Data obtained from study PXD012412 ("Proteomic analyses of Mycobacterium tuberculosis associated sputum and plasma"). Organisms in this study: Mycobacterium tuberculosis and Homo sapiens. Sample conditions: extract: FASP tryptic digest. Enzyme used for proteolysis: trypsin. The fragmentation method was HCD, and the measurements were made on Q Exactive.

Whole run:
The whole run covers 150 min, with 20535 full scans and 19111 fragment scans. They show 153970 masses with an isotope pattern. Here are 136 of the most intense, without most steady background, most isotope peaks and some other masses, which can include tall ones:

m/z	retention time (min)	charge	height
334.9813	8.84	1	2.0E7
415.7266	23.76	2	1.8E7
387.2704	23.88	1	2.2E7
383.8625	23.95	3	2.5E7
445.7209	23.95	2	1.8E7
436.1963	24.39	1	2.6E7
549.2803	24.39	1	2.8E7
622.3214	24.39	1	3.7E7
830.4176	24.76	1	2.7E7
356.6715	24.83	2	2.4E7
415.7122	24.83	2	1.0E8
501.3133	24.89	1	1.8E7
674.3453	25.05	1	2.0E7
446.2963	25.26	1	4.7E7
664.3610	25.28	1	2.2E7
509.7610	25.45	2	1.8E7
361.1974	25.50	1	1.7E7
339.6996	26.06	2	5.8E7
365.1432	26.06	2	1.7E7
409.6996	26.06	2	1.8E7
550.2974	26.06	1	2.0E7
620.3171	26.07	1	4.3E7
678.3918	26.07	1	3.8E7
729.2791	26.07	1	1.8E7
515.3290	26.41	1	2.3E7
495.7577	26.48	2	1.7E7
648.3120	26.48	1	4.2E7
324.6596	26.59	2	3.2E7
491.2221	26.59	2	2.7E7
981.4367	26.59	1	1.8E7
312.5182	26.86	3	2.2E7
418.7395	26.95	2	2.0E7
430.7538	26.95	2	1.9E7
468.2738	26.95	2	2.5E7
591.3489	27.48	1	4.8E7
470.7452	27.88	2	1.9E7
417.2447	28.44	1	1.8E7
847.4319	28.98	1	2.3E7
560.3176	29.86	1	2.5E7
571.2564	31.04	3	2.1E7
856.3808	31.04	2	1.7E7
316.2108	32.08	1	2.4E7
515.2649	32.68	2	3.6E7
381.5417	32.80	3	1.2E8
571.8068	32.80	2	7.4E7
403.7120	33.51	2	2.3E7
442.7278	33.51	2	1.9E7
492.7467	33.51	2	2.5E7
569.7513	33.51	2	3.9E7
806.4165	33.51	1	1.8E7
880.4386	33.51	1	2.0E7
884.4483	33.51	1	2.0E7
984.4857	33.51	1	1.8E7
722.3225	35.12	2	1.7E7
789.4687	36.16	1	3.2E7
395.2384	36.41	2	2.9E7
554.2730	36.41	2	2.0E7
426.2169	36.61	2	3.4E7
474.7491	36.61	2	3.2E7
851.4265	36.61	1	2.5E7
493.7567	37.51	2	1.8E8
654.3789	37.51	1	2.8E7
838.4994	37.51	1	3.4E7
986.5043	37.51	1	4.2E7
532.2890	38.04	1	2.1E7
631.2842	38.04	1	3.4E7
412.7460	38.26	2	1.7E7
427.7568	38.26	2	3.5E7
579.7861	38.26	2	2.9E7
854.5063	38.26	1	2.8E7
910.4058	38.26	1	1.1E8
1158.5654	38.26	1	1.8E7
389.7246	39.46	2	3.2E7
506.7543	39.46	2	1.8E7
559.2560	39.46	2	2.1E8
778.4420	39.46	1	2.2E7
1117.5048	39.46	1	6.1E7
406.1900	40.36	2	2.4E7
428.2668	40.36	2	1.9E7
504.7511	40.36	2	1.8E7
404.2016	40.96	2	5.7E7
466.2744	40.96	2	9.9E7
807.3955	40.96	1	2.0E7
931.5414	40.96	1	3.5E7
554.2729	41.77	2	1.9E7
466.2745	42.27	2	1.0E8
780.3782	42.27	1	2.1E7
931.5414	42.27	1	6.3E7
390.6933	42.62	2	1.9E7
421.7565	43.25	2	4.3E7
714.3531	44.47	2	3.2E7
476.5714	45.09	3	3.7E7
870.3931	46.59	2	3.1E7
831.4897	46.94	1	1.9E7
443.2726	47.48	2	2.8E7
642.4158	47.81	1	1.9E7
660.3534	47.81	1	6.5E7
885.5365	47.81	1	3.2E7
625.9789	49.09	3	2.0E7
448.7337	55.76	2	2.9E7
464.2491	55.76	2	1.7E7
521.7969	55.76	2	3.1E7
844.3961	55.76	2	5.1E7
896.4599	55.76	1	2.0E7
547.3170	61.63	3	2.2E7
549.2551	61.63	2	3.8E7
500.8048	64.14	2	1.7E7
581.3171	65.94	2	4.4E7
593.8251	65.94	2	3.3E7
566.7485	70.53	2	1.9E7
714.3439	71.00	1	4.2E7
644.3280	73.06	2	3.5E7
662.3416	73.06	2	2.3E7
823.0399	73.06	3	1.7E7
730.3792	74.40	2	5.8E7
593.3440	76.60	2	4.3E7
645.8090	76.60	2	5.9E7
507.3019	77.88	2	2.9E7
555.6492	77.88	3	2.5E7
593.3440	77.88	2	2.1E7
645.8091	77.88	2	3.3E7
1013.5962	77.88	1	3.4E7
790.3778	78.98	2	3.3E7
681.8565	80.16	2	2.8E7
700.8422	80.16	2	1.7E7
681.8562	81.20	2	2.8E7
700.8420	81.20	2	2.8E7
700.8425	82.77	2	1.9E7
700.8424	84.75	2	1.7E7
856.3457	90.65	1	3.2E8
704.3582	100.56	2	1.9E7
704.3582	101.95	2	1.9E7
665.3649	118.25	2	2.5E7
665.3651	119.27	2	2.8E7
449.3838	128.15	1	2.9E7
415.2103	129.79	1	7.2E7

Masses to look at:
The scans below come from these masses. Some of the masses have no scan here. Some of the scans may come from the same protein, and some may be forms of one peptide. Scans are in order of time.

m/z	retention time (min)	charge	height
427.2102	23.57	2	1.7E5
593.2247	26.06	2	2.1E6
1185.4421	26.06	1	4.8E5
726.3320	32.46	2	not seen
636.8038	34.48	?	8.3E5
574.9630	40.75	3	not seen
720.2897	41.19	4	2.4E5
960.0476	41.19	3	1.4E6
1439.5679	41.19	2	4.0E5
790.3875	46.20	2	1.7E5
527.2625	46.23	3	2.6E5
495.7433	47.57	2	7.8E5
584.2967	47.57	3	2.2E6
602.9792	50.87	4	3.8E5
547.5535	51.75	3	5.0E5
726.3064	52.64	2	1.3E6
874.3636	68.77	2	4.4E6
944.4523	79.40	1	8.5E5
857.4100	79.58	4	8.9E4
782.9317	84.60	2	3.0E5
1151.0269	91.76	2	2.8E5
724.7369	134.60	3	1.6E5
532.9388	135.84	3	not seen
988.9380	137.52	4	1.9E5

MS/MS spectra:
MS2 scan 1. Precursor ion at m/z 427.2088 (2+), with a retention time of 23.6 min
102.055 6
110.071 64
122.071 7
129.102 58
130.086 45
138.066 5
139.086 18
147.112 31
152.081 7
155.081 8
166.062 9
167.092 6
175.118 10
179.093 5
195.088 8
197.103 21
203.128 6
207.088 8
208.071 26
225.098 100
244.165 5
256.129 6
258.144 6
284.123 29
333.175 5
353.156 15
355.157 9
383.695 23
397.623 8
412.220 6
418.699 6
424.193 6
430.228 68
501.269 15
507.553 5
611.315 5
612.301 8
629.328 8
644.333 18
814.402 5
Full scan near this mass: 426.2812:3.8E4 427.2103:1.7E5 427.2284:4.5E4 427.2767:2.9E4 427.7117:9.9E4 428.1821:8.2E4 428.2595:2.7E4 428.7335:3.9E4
Explained peaks: y1 at 147.11, y3 at 333.18, y4 at 430.23, y5 at 501.27, y6 at 629.33, y7++ at 383.70, b2 at 225.10, b3 at 353.16, b4 at 424.19, y1-H2O at 129.10, y1-NH3 at 130.09, y2-H2O at 258.14, y4-H2O at 412.22, y6-H2O at 611.32, y6-NH3 at 612.30, b2-H2O at 207.09, a2 at 197.10, prec-NH3++ at 418.70, internal PG at 155.08, internal PGE at 284.12, internal APGE at 355.16, Imm-E at 102.06, Imm-H at 110.07
Proposed peptide: SHQAPGEK, confident

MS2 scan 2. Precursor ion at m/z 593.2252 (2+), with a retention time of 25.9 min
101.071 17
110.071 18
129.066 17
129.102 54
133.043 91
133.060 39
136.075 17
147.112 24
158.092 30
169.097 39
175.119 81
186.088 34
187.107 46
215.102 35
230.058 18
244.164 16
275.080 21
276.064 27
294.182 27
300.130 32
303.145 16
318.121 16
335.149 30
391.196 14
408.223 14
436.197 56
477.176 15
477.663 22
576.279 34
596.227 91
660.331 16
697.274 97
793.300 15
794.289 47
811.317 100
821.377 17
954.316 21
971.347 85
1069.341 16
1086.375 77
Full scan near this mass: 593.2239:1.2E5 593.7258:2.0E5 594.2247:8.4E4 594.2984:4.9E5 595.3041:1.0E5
Explained peaks: y1 at 175.12, y2 at 335.15, y3 at 436.20, y4 at 596.23, y5 at 697.27, y6 at 811.32, y7 at 971.35, y8 at 1086.38, b2 at 215.10, y1-NH3 at 158.09, y2-NH3 at 318.12, y6-H2O at 793.30, y6-NH3 at 794.29, y7-NH3 at 954.32, y7-H2O++ at 477.18, y7-NH3++ at 477.66, y8-NH3 at 1069.34, a2 at 187.11, internal C[Carbamidomethyl]N at 275.08, internal DC[Carbamidomethyl] at 276.06, Imm-C(cam) at 133.04
Proposed peptide: VDC[Carbamidomethyl]NTC[Carbamidomethyl]TC[Carbamidomethyl]R, confident

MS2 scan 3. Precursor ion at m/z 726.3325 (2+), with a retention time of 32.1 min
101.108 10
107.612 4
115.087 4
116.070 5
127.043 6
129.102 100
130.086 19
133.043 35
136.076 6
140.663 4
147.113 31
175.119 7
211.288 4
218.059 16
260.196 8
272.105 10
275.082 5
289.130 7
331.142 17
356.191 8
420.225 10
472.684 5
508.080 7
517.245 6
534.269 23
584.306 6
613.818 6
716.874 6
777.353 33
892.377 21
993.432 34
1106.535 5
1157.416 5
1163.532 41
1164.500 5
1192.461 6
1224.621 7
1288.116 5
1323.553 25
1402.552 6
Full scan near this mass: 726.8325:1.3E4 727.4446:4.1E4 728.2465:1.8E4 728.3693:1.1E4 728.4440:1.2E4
Explained peaks: y1 at 147.11, y2 at 260.20, y3 at 420.23, y4 at 534.27, y6 at 777.35, y7 at 892.38, y8 at 993.43, y10 at 1163.53, y11 at 1323.55, b2 at 289.13, b10 at 1192.46, y1-H2O at 129.10, y1-NH3 at 130.09, y4-NH3 at 517.25, b2-NH3 at 272.11, a1 at 101.11, internal C[Carbamidomethyl]G at 218.06, internal NC[Carbamidomethyl] at 275.08, internal C[Carbamidomethyl]GL at 331.14, Imm-C(cam) at 133.04
Proposed peptide: KC[Carbamidomethyl]GLTDNENC[Carbamidomethyl]LK, confident

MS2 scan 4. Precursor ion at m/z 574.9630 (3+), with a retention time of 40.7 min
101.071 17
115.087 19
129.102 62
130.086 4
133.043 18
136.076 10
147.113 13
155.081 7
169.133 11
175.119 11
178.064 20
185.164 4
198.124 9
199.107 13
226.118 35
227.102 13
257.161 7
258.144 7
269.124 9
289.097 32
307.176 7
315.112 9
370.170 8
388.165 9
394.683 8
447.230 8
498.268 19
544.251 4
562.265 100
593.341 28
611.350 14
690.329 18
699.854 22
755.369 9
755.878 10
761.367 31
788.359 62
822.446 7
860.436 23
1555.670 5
Explained peaks: y1 at 147.11, y5 at 562.27, y7 at 788.36, y7++ at 394.68, y13++ at 699.85, b8 at 822.45, y1-H2O at 129.10, y1-NH3 at 130.09, y5-H2O at 544.25, y14-NH3++ at 755.37, b3-H2O at 307.18, a2 at 169.13, internal PGN at 269.12, internal PGC[Carbamidomethyl] at 315.11, internal PGNT at 370.17, internal PGNTK at 498.27, internal PGNTKI at 611.35, Imm-Q at 101.07, Imm-C(cam) at 133.04, y14-NH3++ isotope at 755.88
Proposed peptide: VPQPGNTKIPEPGC[Carbamidomethyl]TK, fairly confident

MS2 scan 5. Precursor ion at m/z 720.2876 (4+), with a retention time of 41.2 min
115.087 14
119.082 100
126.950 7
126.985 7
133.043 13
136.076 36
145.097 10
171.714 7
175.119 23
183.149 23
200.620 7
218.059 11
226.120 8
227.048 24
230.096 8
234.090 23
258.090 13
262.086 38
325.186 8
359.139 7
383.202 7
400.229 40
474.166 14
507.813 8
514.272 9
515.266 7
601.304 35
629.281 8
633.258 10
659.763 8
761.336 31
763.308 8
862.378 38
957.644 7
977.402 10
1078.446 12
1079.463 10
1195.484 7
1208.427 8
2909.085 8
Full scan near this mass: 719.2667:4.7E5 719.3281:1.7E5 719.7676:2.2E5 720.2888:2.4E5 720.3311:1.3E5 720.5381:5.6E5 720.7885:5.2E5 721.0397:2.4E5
Explained peaks: y1 at 175.12, y3 at 400.23, y3++ at 200.62, y4 at 514.27, y5 at 601.30, y6 at 761.34, y7 at 862.38, y8 at 977.40, y9 at 1078.45, b2 at 262.09, b3 at 359.14, y3-NH3 at 383.20, y11-NH3++ at 659.76, b13-H2O++ at 763.31, a2 at 234.09, internal C[Carbamidomethyl]G at 218.06, internal PQ at 226.12, internal C[Carbamidomethyl]P-CO at 230.10, internal C[Carbamidomethyl]P at 258.09, internal PLN at 325.19, internal PC[Carbamidomethyl]TD at 474.17, Imm-C(cam) at 133.04
Proposed peptide: TC[Carbamidomethyl]PLNMQHQEC[Carbamidomethyl]GSPC[Carbamidomethyl]TDTC[Carbamidomethyl]SNPQR, fairly confident

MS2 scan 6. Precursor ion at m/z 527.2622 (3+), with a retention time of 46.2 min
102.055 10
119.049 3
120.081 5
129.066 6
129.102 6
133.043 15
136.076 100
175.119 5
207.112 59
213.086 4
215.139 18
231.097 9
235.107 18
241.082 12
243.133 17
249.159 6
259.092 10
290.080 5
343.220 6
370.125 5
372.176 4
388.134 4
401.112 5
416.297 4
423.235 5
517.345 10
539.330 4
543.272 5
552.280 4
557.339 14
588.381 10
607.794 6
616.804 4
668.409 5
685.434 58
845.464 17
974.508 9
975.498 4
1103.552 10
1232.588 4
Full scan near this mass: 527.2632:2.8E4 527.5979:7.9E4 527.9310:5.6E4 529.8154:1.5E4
Explained peaks: y3 at 416.30, y4 at 517.35, y5 at 588.38, y6 at 685.43, y6++ at 343.22, y7 at 845.46, y7++ at 423.24, y8 at 974.51, y9 at 1103.55, y9++ at 552.28, y10 at 1232.59, y10++ at 616.80, b2 at 235.11, y1-H2O at 129.10, y6-NH3 at 668.41, y9-H2O++ at 543.27, y10-H2O++ at 607.79, a2 at 207.11, internal TL at 215.14, internal EE-CO at 231.10, internal EE-H2O at 241.08, internal LE at 243.13, internal EE at 259.09, internal EC[Carbamidomethyl] at 290.08, internal EEE-H2O at 370.13, internal LEE at 372.18, internal EEE at 388.13, internal PATLR at 539.33, Imm-E at 102.06, Imm-C(cam) at 133.04, Imm-Y at 136.08
Proposed peptide: AYLEEEC[Carbamidomethyl]PATLRK, confident

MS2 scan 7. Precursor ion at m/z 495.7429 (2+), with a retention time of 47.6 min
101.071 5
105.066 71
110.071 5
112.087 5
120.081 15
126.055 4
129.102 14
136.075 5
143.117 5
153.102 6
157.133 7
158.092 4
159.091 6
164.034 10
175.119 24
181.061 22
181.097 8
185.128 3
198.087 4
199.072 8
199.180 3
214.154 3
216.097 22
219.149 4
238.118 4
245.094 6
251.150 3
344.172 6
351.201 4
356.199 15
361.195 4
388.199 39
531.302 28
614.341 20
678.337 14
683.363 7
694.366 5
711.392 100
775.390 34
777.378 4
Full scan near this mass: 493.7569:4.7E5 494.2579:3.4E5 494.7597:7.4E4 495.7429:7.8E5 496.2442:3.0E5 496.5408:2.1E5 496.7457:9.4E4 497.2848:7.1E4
Explained peaks: y1 at 175.12, y2 at 361.20, y4 at 531.30, y5 at 678.34, y6 at 775.39, y6++ at 388.20, b2 at 216.10, y1-NH3 at 158.09, y2-NH3 at 344.17, y5-CH4SO at 614.34, y6-CH4SO at 711.39, y6-CH4SO++ at 356.20, b2-H2O at 198.09, b2-NH3 at 199.07, Imm-Q at 101.07, Imm-R-NH3 at 112.09, Imm-W at 159.09
Proposed peptide: SQPM[Oxidation]GLWR, confident

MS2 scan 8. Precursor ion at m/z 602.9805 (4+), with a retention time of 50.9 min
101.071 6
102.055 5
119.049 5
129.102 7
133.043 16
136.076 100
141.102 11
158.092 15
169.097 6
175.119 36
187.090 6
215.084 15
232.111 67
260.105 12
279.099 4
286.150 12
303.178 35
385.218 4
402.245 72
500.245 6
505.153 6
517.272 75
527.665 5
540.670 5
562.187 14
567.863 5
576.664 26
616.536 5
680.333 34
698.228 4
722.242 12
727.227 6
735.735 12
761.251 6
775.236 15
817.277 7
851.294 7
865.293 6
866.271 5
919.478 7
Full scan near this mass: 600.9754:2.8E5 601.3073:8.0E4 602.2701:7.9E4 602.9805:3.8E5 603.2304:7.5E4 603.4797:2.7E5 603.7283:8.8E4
Explained peaks: y1 at 175.12, y3 at 303.18, y4 at 402.25, y5 at 517.27, y6 at 680.33, b2 at 260.11, b11++ at 698.23, b14++ at 865.29, y1-NH3 at 158.09, y3-NH3 at 286.15, y4-NH3 at 385.22, y5-NH3 at 500.25, a1 at 133.04, a2 at 232.11, internal YD at 279.10, Imm-Q at 101.07, Imm-Y at 136.08
Proposed peptide: C[Carbamidomethyl]VAQC[Carbamidomethyl]GC[Carbamidomethyl]YDKDGNYYDVGAR + a potassium ion in place of a proton (+37.956 Da) (site open), tentative

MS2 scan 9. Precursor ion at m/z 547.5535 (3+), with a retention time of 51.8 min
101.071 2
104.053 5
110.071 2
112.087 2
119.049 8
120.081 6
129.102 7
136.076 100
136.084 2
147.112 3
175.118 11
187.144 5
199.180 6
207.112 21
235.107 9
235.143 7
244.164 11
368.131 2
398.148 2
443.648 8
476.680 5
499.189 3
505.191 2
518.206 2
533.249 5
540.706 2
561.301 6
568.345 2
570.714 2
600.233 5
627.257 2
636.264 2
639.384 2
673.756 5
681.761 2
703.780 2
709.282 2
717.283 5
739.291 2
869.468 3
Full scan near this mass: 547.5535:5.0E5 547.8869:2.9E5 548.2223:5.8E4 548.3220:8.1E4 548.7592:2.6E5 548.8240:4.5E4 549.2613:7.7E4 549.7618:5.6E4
Explained peaks: nothing assigned
Proposed peptide: none found

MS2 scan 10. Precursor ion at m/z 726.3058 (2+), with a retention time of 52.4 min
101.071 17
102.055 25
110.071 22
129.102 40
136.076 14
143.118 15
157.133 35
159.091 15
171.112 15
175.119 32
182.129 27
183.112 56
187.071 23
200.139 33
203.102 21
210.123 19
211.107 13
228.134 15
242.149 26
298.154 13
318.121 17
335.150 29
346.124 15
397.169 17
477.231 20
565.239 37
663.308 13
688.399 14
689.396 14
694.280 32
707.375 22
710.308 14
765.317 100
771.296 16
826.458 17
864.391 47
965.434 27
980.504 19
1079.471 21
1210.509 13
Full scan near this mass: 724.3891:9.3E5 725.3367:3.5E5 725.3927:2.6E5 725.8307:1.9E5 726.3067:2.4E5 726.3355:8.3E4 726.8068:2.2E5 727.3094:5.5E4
Explained peaks: y4 at 477.23, y5 at 663.31, b2 at 228.13, b2-H2O at 210.12, b2-NH3 at 211.11, b4-NH3 at 397.17, b7-H2O at 771.30, a1 at 101.07, a2 at 200.14, Imm-E at 102.06, Imm-W at 159.09
Proposed peptide: QVEGMEDWKQDS, fairly confident

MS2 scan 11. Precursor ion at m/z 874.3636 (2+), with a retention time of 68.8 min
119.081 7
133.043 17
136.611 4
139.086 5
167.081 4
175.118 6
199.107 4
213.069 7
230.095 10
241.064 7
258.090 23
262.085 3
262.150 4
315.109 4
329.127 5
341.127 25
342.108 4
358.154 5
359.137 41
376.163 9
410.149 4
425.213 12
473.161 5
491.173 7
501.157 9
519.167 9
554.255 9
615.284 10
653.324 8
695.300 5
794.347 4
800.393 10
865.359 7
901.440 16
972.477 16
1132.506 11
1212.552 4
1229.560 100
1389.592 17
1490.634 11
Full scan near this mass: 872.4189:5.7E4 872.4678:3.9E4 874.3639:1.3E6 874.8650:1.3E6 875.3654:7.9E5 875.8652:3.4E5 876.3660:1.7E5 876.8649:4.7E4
Explained peaks: y1 at 175.12, y2 at 262.15, y3 at 425.21, y4 at 554.26, y5 at 653.32, y6 at 800.39, y7 at 901.44, y8 at 972.48, y9 at 1132.51, y10 at 1229.56, y10++ at 615.28, y11 at 1389.59, y11++ at 695.30, y12 at 1490.63, y13++ at 794.35, b2 at 258.09, b3 at 359.14, b4 at 519.17, b3-H2O at 341.13, b4-H2O at 501.16, a1 at 133.04, a2 at 230.10, a4 at 491.17, prec-H2O++ at 865.36, internal PT at 199.11, internal TC[Carbamidomethyl] at 262.09, internal PC[Carbamidomethyl]A at 329.13
Proposed peptide: C[Carbamidomethyl]PTC[Carbamidomethyl]PC[Carbamidomethyl]ATFVEYSR, confident

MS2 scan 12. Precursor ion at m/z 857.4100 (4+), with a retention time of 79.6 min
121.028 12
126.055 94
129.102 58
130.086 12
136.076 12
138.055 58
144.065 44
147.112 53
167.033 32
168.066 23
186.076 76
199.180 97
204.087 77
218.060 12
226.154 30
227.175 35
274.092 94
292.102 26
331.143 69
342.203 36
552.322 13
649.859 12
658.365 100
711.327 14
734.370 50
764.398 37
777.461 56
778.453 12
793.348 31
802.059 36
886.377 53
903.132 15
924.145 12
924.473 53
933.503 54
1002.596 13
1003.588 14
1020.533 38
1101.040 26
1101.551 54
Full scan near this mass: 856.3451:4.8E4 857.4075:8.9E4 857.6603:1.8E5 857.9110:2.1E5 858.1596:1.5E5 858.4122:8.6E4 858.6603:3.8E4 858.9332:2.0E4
Explained peaks: nothing assigned
Proposed peptide: unknown

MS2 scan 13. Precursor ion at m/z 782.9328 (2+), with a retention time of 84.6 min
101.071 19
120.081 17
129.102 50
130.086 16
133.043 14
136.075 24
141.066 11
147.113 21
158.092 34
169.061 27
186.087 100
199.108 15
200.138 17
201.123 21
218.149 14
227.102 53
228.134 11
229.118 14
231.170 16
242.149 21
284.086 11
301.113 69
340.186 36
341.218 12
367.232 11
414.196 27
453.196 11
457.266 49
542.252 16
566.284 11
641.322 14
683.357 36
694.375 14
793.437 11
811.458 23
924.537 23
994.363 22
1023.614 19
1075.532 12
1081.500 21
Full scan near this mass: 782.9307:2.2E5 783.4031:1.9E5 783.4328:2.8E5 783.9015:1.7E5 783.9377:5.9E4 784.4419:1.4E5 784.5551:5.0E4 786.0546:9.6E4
Explained peaks: y2 at 231.17, y4 at 457.27, y6 at 683.36, y7 at 811.46, y8 at 924.54, y9 at 1023.61, b2 at 186.09, b3 at 301.11, b4 at 414.20, b5 at 542.25, b6 at 641.32, y7-H2O at 793.44, b2-NH3 at 169.06, b3-NH3 at 284.09, a2 at 158.09, internal PE-CO at 199.11, internal QV-CO at 200.14, internal DL-CO at 201.12, internal PE at 227.10, internal QV at 228.13, internal DL at 229.12, internal LQ at 242.15, internal PEL at 340.19, internal LQV at 341.22, internal PEPE at 453.20, internal PEPEL at 566.28, Imm-Q at 101.07
Proposed peptide: NADLQVLKPEPELV, confident

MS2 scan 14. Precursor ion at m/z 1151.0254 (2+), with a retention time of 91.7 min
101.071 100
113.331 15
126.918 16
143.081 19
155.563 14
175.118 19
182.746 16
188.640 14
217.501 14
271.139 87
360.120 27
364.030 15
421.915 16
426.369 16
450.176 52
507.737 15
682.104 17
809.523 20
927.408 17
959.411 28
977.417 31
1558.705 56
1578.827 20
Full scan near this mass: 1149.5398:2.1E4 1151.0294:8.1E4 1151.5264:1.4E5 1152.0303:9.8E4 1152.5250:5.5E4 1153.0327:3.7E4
Explained peaks: y1 at 175.12, y3 at 450.18, y8 at 977.42, y13 at 1558.71, y16++ at 959.41, b2 at 143.08, b3 at 271.14, internal PDM[Oxidation] at 360.12, Imm-Q at 101.07
Proposed peptide: AAQLPDM[Oxidation]PLEELGQQVDC[Carbamidomethyl]DR, fairly confident

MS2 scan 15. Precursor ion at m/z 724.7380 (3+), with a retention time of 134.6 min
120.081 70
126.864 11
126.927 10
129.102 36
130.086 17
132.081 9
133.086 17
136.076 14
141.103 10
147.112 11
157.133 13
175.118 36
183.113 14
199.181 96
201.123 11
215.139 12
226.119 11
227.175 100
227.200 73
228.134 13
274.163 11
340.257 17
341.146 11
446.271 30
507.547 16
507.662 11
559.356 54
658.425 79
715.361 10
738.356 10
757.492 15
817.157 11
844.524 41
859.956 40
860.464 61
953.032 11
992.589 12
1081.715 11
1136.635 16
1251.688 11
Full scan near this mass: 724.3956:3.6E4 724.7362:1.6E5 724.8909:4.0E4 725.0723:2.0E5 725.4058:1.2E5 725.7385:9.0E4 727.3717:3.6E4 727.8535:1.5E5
Explained peaks: y1 at 175.12, y4 at 446.27, y5 at 559.36, y6 at 658.43, y7 at 757.49, y8 at 844.52, y16++ at 859.96, b2 at 227.18, b3 at 340.26, a2 at 199.18, internal IT at 215.14, internal PQ at 226.12, internal LN at 228.13, internal PQD at 341.15, Imm-F at 120.08, y16++ isotope at 860.46
Proposed peptide: ILLNPQDKDGSFSVVITGLR, fairly confident

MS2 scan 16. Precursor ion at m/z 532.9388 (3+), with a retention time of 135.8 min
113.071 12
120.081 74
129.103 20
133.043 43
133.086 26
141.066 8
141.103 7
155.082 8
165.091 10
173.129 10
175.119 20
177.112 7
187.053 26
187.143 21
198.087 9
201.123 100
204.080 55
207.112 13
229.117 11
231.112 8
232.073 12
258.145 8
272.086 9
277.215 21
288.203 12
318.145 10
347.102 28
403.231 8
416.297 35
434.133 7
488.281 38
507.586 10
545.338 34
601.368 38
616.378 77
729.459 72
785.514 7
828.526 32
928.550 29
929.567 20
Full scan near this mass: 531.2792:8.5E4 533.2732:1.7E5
Explained peaks: y3 at 416.30, y4 at 545.34, y5 at 616.38, y6 at 729.46, y7 at 828.53, y8 at 929.57, b2 at 232.07, b3 at 347.10, b4 at 434.13, y1-H2O at 129.10, a1 at 133.04, a2 at 204.08, internal TV-CO at 173.13, internal TV at 201.12, Imm-F at 120.08
Proposed peptide: C[Carbamidomethyl]ADSSFTVLAELRK, confident

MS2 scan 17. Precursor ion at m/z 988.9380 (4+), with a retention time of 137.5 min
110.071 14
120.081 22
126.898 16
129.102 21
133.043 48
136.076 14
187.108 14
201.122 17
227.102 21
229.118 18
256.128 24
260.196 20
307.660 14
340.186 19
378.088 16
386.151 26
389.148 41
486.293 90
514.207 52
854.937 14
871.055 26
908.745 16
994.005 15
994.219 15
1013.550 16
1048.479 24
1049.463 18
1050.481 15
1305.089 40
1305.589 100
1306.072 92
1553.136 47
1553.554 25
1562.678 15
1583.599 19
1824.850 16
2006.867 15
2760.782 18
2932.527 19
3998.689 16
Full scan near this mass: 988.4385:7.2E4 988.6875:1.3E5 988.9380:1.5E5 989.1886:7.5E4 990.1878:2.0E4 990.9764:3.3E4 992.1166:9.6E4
Explained peaks: nothing assigned
Proposed peptide: no peptide assigned

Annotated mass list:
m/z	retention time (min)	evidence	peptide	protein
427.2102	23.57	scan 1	SHQAPGEK	AZGP1
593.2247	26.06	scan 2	VDC[Carbamidomethyl]NTC[Carbamidomethyl]TC[Carbamidomethyl]R	MUC5B
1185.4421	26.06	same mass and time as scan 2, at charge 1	VDC[Carbamidomethyl]NTC[Carbamidomethyl]TC[Carbamidomethyl]R	MUC5B
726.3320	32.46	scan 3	KC[Carbamidomethyl]GLTDNENC[Carbamidomethyl]LK	MUC5B
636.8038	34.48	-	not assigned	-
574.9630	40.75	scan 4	VPQPGNTKIPEPGC[Carbamidomethyl]TK	SPRR3
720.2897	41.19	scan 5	TC[Carbamidomethyl]PLNMQHQEC[Carbamidomethyl]GSPC[Carbamidomethyl]TDTC[Carbamidomethyl]SNPQR	MUC5B
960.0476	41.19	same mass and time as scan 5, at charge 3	TC[Carbamidomethyl]PLNMQHQEC[Carbamidomethyl]GSPC[Carbamidomethyl]TDTC[Carbamidomethyl]SNPQR	MUC5B
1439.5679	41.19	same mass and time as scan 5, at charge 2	TC[Carbamidomethyl]PLNMQHQEC[Carbamidomethyl]GSPC[Carbamidomethyl]TDTC[Carbamidomethyl]SNPQR	MUC5B
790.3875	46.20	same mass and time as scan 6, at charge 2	AYLEEEC[Carbamidomethyl]PATLRK	AZGP1
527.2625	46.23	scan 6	AYLEEEC[Carbamidomethyl]PATLRK	AZGP1
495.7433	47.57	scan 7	SQPM[Oxidation]GLWR	AZGP1
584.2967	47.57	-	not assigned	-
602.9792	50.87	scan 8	C[Carbamidomethyl]VAQC[Carbamidomethyl]GC[Carbamidomethyl]YDKDGNYYDVGAR, carrying a potassium ion in place of a proton (+37.956 Da) at an undetermined site (only a guess)	MUC5B, if the peptide is right
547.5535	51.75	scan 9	not assigned	-
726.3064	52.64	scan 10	QVEGMEDWKQDS	AZGP1
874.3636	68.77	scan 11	C[Carbamidomethyl]PTC[Carbamidomethyl]PC[Carbamidomethyl]ATFVEYSR	MUC5B
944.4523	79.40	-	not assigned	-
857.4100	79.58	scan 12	not assigned	-
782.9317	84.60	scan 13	NADLQVLKPEPELV	PIGR
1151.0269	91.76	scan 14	AAQLPDM[Oxidation]PLEELGQQVDC[Carbamidomethyl]DR	MUC5B
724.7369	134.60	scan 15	ILLNPQDKDGSFSVVITGLR	PIGR
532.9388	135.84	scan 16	C[Carbamidomethyl]ADSSFTVLAELRK	MUC5B
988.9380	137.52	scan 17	not assigned	-

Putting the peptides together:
- Scans 1, 6, 7 and 10: 4 peptides of Zinc-alpha-2-glycoprotein (AZGP1, P25311). These scans cover residues 68-87, 180-192 and 213-220 of its 298 residues.
- Scans 2, 3, 5, 11, 14 and 16: 6 peptides of Mucin-5B (MUC5B, Q9HC84). These scans cover residues 294-307, 328-351, 455-479, 872-880 and 1382-1401 of its 5762 residues. Scan 8 may belong here too.
- Scans 13 and 15: 2 peptides of Polymeric immunoglobulin receptor (PIGR, P01833). These scans cover residues 232-245 and 297-316 of its 764 residues.